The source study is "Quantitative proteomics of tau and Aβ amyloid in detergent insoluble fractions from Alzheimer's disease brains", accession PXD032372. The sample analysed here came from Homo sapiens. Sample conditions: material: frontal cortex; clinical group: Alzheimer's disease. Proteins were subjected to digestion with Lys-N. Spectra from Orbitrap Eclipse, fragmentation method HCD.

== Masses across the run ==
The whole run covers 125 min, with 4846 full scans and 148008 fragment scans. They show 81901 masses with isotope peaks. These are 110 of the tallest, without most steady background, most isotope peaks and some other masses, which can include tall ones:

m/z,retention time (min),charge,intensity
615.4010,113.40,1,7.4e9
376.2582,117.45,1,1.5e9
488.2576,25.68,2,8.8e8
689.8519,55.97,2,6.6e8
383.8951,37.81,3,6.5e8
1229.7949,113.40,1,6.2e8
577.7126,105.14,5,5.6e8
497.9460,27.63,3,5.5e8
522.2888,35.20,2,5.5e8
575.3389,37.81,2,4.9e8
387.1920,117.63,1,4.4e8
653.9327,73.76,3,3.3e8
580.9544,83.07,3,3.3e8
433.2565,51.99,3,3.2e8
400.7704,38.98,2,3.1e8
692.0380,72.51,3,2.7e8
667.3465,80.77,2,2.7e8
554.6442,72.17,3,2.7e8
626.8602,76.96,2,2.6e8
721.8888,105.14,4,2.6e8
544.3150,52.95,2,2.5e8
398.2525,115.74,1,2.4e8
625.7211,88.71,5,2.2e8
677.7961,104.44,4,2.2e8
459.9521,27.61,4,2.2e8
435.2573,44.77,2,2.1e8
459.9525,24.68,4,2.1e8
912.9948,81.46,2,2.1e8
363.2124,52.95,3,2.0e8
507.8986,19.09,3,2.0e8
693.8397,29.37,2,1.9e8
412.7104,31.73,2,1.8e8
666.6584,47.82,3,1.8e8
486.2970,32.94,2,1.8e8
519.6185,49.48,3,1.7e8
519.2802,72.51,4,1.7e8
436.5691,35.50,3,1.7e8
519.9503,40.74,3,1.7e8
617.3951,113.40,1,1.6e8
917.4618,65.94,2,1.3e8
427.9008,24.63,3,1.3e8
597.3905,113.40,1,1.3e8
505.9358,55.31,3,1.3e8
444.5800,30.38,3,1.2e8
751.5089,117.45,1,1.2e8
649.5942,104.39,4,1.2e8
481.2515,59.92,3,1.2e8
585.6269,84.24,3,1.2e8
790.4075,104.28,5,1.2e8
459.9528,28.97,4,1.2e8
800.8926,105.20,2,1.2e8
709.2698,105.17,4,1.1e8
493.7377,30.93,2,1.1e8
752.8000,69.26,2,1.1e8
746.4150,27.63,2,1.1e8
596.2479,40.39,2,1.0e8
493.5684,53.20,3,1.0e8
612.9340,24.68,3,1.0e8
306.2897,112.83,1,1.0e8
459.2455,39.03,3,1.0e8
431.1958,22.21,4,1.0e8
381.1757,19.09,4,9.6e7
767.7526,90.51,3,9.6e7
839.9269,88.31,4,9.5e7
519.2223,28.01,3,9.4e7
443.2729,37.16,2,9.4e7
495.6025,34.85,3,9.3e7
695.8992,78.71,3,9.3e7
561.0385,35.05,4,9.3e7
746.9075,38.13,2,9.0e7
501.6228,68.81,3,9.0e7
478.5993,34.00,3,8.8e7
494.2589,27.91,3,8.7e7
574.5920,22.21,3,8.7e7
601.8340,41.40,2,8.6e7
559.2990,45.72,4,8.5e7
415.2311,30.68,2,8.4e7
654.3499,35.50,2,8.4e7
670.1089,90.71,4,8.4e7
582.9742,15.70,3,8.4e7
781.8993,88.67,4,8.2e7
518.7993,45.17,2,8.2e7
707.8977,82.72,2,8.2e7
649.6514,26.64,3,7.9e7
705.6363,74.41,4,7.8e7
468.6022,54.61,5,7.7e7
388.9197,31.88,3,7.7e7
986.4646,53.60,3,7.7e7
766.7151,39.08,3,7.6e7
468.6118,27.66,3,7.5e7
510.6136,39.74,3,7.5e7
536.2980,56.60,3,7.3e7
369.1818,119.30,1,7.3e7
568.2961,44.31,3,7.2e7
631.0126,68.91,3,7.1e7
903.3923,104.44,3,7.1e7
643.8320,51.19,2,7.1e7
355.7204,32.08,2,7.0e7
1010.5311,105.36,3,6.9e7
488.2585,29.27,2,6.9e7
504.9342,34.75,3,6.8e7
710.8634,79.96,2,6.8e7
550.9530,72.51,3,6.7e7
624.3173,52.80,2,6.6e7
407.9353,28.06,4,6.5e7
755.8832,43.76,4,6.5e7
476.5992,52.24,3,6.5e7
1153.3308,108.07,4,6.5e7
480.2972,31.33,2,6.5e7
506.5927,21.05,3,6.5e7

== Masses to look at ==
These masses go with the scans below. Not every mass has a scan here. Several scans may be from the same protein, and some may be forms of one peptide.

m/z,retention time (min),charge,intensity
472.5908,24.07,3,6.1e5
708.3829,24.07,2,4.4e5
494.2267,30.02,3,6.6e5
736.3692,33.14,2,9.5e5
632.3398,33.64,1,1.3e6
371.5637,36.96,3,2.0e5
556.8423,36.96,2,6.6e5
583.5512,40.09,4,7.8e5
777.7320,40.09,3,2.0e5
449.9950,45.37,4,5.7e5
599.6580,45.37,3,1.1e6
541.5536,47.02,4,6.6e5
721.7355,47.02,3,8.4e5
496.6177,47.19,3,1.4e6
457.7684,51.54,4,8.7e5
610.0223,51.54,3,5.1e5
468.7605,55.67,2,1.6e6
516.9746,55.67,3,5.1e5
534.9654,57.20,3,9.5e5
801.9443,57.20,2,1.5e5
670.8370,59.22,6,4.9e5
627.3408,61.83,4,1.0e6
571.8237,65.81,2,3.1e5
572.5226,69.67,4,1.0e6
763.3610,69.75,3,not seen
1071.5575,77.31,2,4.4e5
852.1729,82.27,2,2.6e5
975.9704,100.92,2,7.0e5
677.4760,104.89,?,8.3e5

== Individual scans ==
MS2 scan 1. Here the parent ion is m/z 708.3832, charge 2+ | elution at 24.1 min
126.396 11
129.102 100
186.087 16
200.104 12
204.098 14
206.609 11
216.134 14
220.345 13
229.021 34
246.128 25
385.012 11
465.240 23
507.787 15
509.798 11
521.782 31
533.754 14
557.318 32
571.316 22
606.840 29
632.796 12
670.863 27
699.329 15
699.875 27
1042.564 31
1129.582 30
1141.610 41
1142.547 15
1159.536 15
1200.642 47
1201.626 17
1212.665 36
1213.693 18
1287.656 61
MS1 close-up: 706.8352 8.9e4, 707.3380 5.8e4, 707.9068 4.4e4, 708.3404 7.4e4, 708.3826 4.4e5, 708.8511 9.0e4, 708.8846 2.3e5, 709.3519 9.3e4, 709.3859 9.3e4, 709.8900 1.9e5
Annotated peaks:
204.098 → y2
1129.582 → y11
1200.642 → y12
1287.656 → y13
216.134 → b2
465.240 → b9^2
1042.564 → b10
521.782 → b10^2
1141.610 → b11
571.316 → b11^2
1212.665 → b12
606.840 → b12^2
670.863 → b13^2
186.087 → y2-H2O
699.875 → parent-NH3^2
Proposed sequence: KSASAAQRELVAQG (very high)

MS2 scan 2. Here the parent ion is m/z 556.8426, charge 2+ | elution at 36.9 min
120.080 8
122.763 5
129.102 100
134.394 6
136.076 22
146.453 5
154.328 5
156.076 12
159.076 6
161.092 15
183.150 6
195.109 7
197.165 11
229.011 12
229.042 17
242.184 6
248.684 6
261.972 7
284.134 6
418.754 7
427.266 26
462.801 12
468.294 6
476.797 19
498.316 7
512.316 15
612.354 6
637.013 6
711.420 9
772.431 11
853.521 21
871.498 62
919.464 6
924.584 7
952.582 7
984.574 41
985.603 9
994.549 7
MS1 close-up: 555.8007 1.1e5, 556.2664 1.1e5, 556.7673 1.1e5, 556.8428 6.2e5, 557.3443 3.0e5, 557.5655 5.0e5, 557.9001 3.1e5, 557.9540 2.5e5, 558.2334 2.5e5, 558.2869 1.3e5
Annotated peaks:
161.092 → y2
772.431 → y7
871.498 → y8
984.574 → y9
242.184 → b2
853.521 → b7
427.266 → b7^2
952.582 → b8
476.797 → b8^2
512.316 → b9^2
418.754 → b7-NH3^2
468.294 → b8-NH3^2
Proposed sequence: KIVNRLEVAA (very high)

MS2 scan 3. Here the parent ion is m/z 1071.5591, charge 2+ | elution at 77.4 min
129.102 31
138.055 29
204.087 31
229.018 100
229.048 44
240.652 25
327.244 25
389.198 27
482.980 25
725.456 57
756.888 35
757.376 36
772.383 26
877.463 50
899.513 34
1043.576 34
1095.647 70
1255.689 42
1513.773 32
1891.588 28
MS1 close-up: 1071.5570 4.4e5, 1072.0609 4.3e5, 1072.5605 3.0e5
Annotated peaks:
389.198 → y4
327.244 → b3
725.456 → b7
899.513 → b9
1095.647 → b11
1255.689 → b12
756.888 → b14^2
877.463 → b16^2
Proposed sequence: KVVSPTISSPVC[Carbamidomethyl]QEQLIEAG (high)

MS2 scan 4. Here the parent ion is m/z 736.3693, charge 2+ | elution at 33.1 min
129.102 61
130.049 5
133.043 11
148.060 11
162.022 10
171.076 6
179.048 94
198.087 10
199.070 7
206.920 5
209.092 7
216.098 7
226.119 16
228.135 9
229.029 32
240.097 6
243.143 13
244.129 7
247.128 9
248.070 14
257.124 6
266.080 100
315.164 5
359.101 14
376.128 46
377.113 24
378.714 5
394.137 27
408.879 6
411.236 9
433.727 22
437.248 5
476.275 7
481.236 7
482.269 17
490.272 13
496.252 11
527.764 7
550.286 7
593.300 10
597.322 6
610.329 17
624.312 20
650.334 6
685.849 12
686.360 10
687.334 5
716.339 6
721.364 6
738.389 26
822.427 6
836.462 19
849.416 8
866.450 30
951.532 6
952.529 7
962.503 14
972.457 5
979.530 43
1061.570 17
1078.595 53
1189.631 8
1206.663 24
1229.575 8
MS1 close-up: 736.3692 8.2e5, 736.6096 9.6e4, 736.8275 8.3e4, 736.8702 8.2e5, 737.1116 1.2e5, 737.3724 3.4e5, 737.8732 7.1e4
Annotated peaks:
179.048 → y1
266.080 → y2
394.137 → y3
1229.575 → y11
243.143 → b2
411.236 → b4
482.269 → b5
610.329 → b6
738.389 → b7
866.450 → b8
433.727 → b8^2
979.530 → b9
490.272 → b9^2
1078.595 → b10
1206.663 → b11
248.070 → y2-H2O
376.128 → y3-H2O
377.113 → y3-NH3
716.339 → y6-H2O
972.457 → y8-H2O
226.119 → b2-NH3
593.300 → b6-NH3
721.364 → b7-NH3
849.416 → b8-NH3
962.503 → b9-NH3
1061.570 → b10-NH3
1189.631 → b11-NH3
951.532 → a9
198.087 → QS-H2O internal
216.098 → QS internal
228.135 → VQ internal
257.124 → QQ internal
315.164 → VQS internal
496.252 → PAAQQ internal
624.312 → PAAQQQ internal
133.043 → imm(C(cam))
952.529 → a9 M+1
Proposed sequence: KNPAAQQQLVQSC[Carbamidomethyl] (very high)

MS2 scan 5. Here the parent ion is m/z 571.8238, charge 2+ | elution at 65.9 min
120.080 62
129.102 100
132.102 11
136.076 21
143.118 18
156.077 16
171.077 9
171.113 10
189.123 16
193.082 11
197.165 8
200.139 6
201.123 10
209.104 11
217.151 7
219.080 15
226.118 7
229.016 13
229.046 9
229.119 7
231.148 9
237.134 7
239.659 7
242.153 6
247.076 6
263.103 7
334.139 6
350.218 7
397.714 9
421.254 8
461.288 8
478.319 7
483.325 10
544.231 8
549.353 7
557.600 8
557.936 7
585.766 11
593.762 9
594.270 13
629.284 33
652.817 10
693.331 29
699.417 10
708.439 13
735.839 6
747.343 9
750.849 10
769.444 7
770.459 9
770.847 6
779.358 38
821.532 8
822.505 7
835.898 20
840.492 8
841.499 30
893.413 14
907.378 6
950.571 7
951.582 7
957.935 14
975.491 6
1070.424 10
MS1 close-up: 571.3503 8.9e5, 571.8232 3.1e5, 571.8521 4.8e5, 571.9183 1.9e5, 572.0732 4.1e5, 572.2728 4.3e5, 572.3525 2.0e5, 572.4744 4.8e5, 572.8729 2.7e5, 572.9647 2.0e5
Annotated peaks:
193.082 → y2
483.325 → b4
708.439 → b7
821.532 → b8
950.571 → b9
951.582 → b9 M+1
Proposed sequence: KLQLPAGLESS (high)

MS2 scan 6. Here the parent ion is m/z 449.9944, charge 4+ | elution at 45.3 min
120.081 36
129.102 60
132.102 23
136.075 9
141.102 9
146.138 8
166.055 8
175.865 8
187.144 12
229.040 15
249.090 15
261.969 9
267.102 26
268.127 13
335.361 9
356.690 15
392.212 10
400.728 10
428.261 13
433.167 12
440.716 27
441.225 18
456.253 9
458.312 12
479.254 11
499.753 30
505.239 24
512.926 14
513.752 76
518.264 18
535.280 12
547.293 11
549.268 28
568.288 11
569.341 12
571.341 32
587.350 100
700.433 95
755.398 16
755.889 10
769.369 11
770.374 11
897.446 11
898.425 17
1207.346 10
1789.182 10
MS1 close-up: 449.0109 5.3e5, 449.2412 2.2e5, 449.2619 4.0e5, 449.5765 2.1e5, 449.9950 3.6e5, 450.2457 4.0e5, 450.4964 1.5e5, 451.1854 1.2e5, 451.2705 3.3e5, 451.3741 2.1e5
Annotated peaks:
132.102 → y1
458.312 → y4
587.350 → y5
700.433 → y6
356.690 → b6^2
392.212 → b7^2
897.446 → b8
513.752 → b9^2
549.268 → b10^2
518.264 → b14^3
569.341 → y5-H2O
440.716 → b8-NH3^2
505.239 → b9-NH3^2
456.253 → LERG internal
Proposed sequence: KNSRPEANEALERGLL (very high)

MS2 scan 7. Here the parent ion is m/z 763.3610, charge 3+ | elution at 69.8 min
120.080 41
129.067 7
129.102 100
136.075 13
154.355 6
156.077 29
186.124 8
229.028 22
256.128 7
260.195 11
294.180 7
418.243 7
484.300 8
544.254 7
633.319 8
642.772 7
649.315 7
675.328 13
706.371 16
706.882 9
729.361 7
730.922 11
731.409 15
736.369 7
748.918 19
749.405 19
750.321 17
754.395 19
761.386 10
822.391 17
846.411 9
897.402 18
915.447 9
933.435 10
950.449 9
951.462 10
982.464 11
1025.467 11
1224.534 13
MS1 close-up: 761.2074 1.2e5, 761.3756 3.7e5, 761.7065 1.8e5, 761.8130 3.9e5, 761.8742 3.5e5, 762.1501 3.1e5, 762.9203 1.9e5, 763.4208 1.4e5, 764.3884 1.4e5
Annotated peaks:
156.077 → y1
675.328 → y6
822.391 → y7
950.449 → y8
750.321 → b7
897.402 → b8
1025.467 → b9
1224.534 → b11
933.435 → y8-NH3
120.080 → imm(F)
Proposed sequence: KAC[Carbamidomethyl]EFGGFQAQIQFGPHVEH with an M+1 precursor (high)

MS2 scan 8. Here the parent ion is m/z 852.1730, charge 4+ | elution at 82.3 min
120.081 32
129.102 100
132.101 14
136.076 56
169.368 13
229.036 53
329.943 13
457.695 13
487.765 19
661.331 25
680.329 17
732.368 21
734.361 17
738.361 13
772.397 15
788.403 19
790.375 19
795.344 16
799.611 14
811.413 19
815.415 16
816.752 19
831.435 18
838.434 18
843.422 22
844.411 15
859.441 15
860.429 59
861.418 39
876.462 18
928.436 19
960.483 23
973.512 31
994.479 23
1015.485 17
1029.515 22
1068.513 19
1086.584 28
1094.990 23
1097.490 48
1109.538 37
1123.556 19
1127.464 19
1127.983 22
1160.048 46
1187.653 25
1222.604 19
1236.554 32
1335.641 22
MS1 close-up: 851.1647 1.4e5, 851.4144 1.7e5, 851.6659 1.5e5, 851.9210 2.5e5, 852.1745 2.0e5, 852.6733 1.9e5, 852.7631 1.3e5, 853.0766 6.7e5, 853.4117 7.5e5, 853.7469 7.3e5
Annotated peaks:
132.101 → y1
1029.515 → y20^2
661.331 → b7
732.368 → b8
860.429 → b9
973.512 → b10
1086.584 → b11
1187.653 → b12
1109.538 → b21^2
1160.048 → b22^2
136.076 → imm(Y)
Proposed sequence: KAVGSSMAQLLTC[Carbamidomethyl]AAQGNEHYTGVAARETAQAL with an M+1 precursor (high)

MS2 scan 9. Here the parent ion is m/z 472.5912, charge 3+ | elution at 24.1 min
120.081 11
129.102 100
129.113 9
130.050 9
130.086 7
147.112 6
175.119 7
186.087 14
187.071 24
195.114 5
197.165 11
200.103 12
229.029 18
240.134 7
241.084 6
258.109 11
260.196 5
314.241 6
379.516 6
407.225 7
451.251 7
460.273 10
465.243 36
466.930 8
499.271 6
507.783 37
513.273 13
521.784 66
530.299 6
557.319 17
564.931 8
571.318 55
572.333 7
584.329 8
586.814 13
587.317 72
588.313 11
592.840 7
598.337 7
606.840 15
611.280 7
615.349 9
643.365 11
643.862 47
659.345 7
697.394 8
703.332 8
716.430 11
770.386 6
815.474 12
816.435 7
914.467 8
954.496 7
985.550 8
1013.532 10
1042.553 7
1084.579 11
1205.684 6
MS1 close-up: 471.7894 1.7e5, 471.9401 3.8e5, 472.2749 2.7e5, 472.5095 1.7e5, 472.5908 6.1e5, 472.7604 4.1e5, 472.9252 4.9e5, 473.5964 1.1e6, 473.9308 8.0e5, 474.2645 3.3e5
Same neutral mass as scan 1, in a different charge state and at about the same time. Recurring here: scan 1's b9^2, b10, b10^2, b11^2 and b12^2.
Annotated peaks:
465.243 → b9^2
1042.553 → b10
521.784 → b10^2
571.318 → b11^2
606.840 → b12^2
186.087 → y2-H2O
187.071 → y2-NH3
258.109 → y3-NH3
954.496 → y9-NH3
513.273 → b10-NH3^2
129.113 → imm(R)
Proposed sequence: KSASAAQRELVAQG (high)

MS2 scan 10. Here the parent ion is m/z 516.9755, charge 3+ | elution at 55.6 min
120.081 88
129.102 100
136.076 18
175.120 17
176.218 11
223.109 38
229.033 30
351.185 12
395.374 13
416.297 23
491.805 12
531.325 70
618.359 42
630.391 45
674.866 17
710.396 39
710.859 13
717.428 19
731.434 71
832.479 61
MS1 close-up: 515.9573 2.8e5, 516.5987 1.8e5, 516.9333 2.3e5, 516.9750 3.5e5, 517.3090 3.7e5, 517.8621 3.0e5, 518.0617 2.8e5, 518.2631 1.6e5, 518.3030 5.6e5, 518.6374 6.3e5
Annotated peaks:
175.120 → y1
416.297 → y3
630.391 → y5
731.434 → y6
832.479 → y7
531.325 → b5
618.359 → b6
717.428 → b7
120.081 → imm(F)
Proposed sequence: KGVVFSVTTVDLKR (very high)

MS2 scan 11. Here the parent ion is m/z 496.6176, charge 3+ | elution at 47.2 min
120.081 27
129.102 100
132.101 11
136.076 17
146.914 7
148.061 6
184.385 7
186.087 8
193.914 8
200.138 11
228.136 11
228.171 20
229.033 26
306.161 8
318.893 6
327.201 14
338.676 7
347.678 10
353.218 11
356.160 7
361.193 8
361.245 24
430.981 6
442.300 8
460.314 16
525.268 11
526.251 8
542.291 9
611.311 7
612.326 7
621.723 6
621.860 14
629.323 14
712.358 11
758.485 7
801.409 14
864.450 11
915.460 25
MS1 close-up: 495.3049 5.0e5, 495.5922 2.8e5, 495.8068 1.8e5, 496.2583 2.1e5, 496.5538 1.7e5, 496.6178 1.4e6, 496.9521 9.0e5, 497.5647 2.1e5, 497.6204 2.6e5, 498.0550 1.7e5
Annotated peaks:
132.101 → y1
361.245 → y3
460.314 → y4
758.485 → y7
542.291 → b5
629.323 → b6
801.409 → b8
915.460 → b9
442.300 → y4-H2O
525.268 → b5-NH3
611.311 → b6-H2O
306.161 → b6-H2O^2
712.358 → b7-H2O
327.201 → NLV internal
Proposed sequence: KEVANSTANLVKTI (very high)

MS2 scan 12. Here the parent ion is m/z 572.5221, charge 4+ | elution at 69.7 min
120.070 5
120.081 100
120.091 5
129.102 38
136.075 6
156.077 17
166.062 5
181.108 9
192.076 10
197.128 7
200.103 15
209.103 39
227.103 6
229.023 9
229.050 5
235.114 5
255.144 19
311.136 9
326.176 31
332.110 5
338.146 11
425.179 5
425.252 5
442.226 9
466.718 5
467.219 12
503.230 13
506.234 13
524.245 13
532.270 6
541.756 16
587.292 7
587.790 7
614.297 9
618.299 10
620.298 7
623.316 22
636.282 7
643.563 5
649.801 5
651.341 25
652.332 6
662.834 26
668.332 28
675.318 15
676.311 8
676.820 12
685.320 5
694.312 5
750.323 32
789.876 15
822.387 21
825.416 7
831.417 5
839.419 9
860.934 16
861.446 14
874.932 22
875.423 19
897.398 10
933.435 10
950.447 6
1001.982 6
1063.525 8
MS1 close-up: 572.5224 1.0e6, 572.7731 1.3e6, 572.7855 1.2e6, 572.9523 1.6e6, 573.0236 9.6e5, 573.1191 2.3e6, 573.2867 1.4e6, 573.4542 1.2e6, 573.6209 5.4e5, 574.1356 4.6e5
Annotated peaks:
156.077 → y1
618.299 → y5
675.318 → y6
822.387 → y7
950.447 → y8
1063.525 → y9
532.270 → y9^2
636.282 → b5
750.323 → b7
897.398 → b8
1001.982 → b18^2
503.230 → y4-H2O
466.718 → y8-H2O^2
467.219 → y8-NH3^2
587.292 → y10-H2O^2
587.790 → y10-NH3^2
338.146 → b6-H2O^2
200.103 → QA internal
120.081 → imm(F)
Proposed sequence: KAC[Carbamidomethyl]EFGGFQAQIQFGPHVEH (very high)

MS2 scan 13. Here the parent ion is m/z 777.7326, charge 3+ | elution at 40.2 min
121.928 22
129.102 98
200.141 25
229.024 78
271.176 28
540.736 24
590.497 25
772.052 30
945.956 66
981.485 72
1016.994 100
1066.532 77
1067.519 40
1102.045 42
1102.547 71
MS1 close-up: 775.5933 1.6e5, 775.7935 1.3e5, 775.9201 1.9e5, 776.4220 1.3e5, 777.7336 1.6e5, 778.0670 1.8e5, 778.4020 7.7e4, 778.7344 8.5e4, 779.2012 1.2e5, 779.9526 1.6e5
Annotated peaks:
945.956 → y17^2
981.485 → y18^2
1016.994 → y19^2
1066.532 → y20^2
1102.045 → y21^2
200.141 → b2
772.052 → parent-NH3^3
1102.547 → y21^2 M+1
Proposed sequence: KAVAAGNSC[Carbamidomethyl]RQEDVIATANLSR (low)

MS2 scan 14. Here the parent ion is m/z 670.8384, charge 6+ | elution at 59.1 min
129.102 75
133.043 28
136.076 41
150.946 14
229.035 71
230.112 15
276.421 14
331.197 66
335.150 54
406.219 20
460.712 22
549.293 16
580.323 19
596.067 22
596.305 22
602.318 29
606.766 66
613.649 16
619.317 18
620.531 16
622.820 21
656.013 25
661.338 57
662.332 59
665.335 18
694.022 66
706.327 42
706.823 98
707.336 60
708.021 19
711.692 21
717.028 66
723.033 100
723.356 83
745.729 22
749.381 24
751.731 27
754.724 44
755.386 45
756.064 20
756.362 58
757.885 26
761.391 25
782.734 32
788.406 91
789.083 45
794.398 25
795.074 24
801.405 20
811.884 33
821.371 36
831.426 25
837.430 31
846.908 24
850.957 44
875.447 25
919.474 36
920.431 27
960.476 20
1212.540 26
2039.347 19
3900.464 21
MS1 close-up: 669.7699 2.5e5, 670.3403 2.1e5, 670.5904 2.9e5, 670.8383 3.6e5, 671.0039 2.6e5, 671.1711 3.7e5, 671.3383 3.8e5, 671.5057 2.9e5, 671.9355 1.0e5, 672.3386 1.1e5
Annotated peaks:
335.150 → y2
706.327 → y5
821.371 → y6
920.431 → y7
460.712 → y7^2
1212.540 → y9
606.766 → y9^2
706.823 → y11^2
756.362 → y12^2
622.820 → b11^2
794.398 → b14^2
850.957 → b15^2
919.474 → b16^2
656.013 → b17^3
694.022 → b18^3
723.033 → b19^3
811.884 → y13-NH3^2
133.043 → imm(C(cam))
136.076 → imm(Y)
Proposed sequence: KRATTEDRNTALETLHQNSITQVSIYEVDKQDC[Carbamidomethyl]R (high)

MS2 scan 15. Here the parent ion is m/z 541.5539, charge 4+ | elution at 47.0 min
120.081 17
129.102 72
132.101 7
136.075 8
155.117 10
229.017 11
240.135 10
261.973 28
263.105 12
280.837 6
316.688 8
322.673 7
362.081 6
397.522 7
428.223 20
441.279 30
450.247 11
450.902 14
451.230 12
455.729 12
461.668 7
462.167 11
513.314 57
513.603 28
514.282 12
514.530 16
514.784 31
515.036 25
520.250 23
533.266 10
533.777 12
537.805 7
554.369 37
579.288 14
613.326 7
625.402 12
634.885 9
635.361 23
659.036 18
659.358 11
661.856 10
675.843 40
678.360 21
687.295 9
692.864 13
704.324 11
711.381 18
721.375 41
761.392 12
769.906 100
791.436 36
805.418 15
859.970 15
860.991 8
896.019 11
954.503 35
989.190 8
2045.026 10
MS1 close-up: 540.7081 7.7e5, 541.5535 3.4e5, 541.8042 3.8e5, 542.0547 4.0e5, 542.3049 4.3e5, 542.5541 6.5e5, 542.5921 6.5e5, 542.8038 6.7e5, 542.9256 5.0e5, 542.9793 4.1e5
Annotated peaks:
635.361 → y11^2
692.864 → y12^2
721.375 → y13^2
769.906 → y14^2
513.603 → y14^3
805.418 → y15^2
441.279 → b4
554.369 → b5
625.402 → b6
659.036 → b18^3
761.392 → y14-NH3^2
240.135 → b2-NH3
120.081 → b2-H2O^2
Proposed sequence: KQALIAPGDAERQQRLAQVA (high)

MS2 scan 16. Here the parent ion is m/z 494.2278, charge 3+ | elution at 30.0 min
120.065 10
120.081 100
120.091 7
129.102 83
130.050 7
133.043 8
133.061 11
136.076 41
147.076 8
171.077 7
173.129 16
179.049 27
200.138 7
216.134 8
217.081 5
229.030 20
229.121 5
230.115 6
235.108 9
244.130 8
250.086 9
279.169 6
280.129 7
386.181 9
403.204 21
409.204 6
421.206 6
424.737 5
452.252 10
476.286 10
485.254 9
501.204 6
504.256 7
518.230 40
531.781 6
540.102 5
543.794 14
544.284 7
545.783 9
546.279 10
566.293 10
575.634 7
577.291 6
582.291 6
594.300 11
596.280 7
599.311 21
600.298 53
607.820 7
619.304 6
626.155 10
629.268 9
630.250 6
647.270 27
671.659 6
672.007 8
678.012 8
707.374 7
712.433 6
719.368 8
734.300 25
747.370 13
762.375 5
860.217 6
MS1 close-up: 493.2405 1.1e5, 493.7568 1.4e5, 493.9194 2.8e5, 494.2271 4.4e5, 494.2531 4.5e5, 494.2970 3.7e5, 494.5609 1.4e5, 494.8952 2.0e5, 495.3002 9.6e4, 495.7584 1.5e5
Annotated peaks:
133.061 → y1
403.204 → y3
518.230 → y4
647.270 → y5
734.300 → y6
200.138 → b2
600.298 → b6
747.370 → b7
386.181 → y3-NH3
501.204 → y4-NH3
629.268 → y5-H2O
630.250 → y5-NH3
582.291 → b6-H2O
719.368 → a7
120.081 → imm(F)
Proposed sequence: KALDGDFSEDNRN (very high)

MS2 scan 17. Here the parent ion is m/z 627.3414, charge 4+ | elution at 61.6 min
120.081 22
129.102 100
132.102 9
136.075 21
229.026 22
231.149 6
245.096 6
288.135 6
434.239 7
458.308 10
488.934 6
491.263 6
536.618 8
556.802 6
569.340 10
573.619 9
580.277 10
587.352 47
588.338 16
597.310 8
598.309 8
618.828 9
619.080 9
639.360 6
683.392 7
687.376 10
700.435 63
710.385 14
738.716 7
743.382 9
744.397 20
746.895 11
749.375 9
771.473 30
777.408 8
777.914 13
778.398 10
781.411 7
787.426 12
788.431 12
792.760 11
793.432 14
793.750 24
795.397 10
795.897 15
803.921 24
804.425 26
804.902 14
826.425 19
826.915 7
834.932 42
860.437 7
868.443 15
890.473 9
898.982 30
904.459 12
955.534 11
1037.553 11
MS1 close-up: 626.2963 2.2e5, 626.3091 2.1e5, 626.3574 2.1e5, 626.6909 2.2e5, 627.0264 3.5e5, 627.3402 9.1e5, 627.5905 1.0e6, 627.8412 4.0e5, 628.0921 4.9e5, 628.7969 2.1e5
Compared with scan 6, this peptide measures about 709.39 Da heavier. The peaks in common include scan 6's y1, y4, y5 and y6. Shifted by that mass, divided by the ion's charge: scan 6's b7^2 to 746.895 (b13^2 here), b9^2 to 868.443 (b15^2 here).
Annotated peaks:
132.102 → y1
458.308 → y4
587.352 → y5
700.435 → y6
771.473 → y7
777.914 → y14^2
834.932 → y15^2
898.982 → y16^2
955.534 → y17^2
744.397 → y20^3
434.239 → b4
597.310 → b5
710.385 → b6
746.895 → b13^2
803.921 → b14^2
868.443 → b15^2
569.340 → y5-H2O
826.425 → y15-NH3^2
890.473 → y16-NH3^2
580.277 → b5-NH3
795.397 → b14-NH3^2
120.081 → imm(F)
136.075 → imm(Y)
795.897 → b14-NH3^2 M+1
804.425 → b14^2 M+1
Proposed sequence: KFSAYIKNSRPEANEALERGLL (very high)

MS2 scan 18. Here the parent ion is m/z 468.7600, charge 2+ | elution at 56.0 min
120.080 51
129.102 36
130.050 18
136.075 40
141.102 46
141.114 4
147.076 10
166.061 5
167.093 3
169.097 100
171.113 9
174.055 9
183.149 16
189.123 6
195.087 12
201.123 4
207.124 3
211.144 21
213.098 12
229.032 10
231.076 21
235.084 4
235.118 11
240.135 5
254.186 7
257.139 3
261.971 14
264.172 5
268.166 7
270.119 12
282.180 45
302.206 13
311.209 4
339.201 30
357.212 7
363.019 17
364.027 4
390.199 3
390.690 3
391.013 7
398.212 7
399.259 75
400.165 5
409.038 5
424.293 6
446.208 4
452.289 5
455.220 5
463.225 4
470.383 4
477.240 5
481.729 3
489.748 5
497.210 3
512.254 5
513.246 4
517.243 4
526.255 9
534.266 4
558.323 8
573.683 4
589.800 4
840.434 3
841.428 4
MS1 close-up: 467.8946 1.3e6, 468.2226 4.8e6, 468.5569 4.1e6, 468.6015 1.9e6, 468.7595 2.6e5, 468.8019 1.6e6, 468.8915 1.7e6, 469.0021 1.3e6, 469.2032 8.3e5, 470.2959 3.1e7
Annotated peaks: nothing assigned
Proposed sequence: unknown

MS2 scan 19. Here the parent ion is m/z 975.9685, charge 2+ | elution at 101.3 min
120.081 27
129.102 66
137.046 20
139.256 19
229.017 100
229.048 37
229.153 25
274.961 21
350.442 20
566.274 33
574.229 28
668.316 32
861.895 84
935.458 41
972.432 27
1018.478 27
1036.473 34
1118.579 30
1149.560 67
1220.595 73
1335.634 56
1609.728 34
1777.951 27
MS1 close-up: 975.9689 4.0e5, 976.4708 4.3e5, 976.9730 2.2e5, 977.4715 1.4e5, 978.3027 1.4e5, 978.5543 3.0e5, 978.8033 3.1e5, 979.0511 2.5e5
Annotated peaks:
229.153 → y2
1036.473 → b9
1149.560 → b10
1220.595 → b11
1335.634 → b12
668.316 → b12^2
861.895 → b15^2
1018.478 → b9-H2O
566.274 → b10-H2O^2
120.081 → imm(F)
Proposed sequence: KFLDGNEMTLADC[Carbamidomethyl]NLLP (high)

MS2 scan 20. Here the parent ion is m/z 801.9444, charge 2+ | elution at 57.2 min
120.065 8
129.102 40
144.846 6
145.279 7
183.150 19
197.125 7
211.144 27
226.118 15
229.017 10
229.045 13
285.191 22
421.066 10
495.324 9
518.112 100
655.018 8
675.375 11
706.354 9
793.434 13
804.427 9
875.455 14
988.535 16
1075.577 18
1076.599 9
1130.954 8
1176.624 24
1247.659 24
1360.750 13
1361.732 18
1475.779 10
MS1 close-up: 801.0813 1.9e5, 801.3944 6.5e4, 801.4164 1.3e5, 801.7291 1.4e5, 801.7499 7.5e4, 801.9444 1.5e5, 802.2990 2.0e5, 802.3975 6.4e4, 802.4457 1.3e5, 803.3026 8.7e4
Annotated peaks:
675.375 → y6
804.427 → y7
875.455 → y8
988.535 → y9
1075.577 → y10
1176.624 → y11
1247.659 → y12
1360.750 → y13
226.118 → b2-NH3
793.434 → parent-NH3^2
Proposed sequence: KNLATSLAELRTASQ (very high)

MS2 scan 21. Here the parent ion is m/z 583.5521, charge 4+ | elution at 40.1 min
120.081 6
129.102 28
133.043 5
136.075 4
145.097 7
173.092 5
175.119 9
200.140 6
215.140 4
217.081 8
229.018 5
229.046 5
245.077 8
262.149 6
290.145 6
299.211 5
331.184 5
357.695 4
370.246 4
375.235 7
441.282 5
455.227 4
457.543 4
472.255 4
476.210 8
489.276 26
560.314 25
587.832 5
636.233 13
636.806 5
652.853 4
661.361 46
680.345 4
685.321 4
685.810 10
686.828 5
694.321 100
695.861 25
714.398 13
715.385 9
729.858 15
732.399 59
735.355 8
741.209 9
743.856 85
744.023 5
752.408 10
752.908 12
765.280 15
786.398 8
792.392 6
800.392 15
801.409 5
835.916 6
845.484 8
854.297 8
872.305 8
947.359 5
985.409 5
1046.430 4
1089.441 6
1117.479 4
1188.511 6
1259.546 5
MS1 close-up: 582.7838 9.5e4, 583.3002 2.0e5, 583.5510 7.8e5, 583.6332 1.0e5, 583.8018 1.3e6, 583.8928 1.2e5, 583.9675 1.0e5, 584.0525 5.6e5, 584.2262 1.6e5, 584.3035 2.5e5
Annotated peaks:
175.119 → y1
262.149 → y2
375.235 → y3
489.276 → y4
560.314 → y5
661.361 → y6
331.184 → y6^2
732.399 → y7
845.484 → y8
200.140 → b2
299.211 → b3
370.246 → b4
441.282 → b5
636.806 → b12^2
694.321 → b13^2
743.856 → b14^2
800.392 → b15^2
835.916 → b16^2
472.255 → y4-NH3
357.695 → y7-H2O^2
685.321 → b13-H2O^2
685.810 → b13-NH3^2
145.097 → AT-CO internal
173.092 → AT internal
217.081 → ED-CO internal
245.077 → ED internal
133.043 → imm(C(cam))
Proposed sequence: KAVAAGNSC[Carbamidomethyl]RQEDVIATANLSR (very high)

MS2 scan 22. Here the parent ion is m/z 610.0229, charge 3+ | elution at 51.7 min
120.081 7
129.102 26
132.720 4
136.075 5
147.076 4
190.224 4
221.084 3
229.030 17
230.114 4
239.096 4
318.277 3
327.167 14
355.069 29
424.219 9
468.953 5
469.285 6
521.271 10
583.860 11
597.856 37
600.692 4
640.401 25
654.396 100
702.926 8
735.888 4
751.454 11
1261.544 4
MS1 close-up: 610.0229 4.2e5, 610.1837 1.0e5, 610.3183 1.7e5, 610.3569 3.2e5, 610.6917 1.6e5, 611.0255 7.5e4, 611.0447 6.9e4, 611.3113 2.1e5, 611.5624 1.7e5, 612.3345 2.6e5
Annotated peaks:
230.114 → y3
327.167 → y4
424.219 → y5
521.271 → y6
597.856 → b12^2
654.396 → b13^2
702.926 → b14^2
751.454 → b15^2
Proposed sequence: KPRTARGGGLSLLPPPPGG (high)

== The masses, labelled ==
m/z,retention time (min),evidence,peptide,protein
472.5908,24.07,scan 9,KSASAAQRELVAQG,TLN2
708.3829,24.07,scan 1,KSASAAQRELVAQG,TLN2
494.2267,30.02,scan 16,KALDGDFSEDNRN,TLN2
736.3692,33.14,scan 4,KNPAAQQQLVQSC[Carbamidomethyl],TLN2
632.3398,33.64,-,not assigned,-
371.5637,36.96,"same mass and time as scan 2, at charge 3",KIVNRLEVAA,TLN2
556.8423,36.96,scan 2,KIVNRLEVAA,TLN2
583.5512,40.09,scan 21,KAVAAGNSC[Carbamidomethyl]RQEDVIATANLSR,TLN2 (or a close relative)
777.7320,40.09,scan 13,KAVAAGNSC[Carbamidomethyl]RQEDVIATANLSR (uncertain),"TLN2 (or a close relative), if the peptide is right"
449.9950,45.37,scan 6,KNSRPEANEALERGLL,CLIC4
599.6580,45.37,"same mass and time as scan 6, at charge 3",KNSRPEANEALERGLL,CLIC4
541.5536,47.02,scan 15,KQALIAPGDAERQQRLAQVA,TLN2
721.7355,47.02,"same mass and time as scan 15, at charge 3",KQALIAPGDAERQQRLAQVA,TLN2
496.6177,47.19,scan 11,KEVANSTANLVKTI,TLN2 (or a close relative)
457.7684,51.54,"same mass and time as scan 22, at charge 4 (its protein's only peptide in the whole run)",KPRTARGGGLSLLPPPPGG,NECAP1 (rests on one peptide)
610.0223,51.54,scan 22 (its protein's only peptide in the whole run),KPRTARGGGLSLLPPPPGG,NECAP1 (rests on one peptide)
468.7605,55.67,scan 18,not assigned,-
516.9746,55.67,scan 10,KGVVFSVTTVDLKR,CLIC4
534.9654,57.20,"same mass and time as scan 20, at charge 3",KNLATSLAELRTASQ,TLN2
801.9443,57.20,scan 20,KNLATSLAELRTASQ,TLN2
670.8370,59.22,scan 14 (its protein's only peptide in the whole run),KRATTEDRNTALETLHQNSITQVSIYEVDKQDC[Carbamidomethyl]R,ARPC1A (rests on one peptide)
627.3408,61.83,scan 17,KFSAYIKNSRPEANEALERGLL,CLIC4
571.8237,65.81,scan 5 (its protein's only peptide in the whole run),KLQLPAGLESS,FAM171A1 (rests on one peptide)
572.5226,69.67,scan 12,KAC[Carbamidomethyl]EFGGFQAQIQFGPHVEH,TLN2
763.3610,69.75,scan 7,KAC[Carbamidomethyl]EFGGFQAQIQFGPHVEH with an M+1 precursor,TLN2
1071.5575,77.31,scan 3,KVVSPTISSPVC[Carbamidomethyl]QEQLIEAG,TLN2
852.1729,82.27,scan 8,KAVGSSMAQLLTC[Carbamidomethyl]AAQGNEHYTGVAARETAQAL with an M+1 precursor,TLN2
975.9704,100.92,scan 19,KFLDGNEMTLADC[Carbamidomethyl]NLLP,CLIC4
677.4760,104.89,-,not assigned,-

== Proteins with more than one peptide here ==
- Scans 1, 2, 3, 4, 7, 8, 9, 11, 12, 15, 16, 20 and 21: 11 peptides of Talin-2 (TLN2, Q9Y4G6). These scans cover residues 236-255, 724-743, 915-924, 946-958, 1027-1041, 1098-1130, 1172-1191, 1532-1558, 2189-2210 and 2362-2375 of its 2542 residues. 2 of the peptides could also come from a close relative. Scan 13 may belong here too.
- Scans 6, 10, 17 and 19: 4 peptides of Chloride intracellular channel protein 4 (CLIC4, Q9Y696). These scans cover residues 48-61, 124-145 and 177-193 of its 253 residues.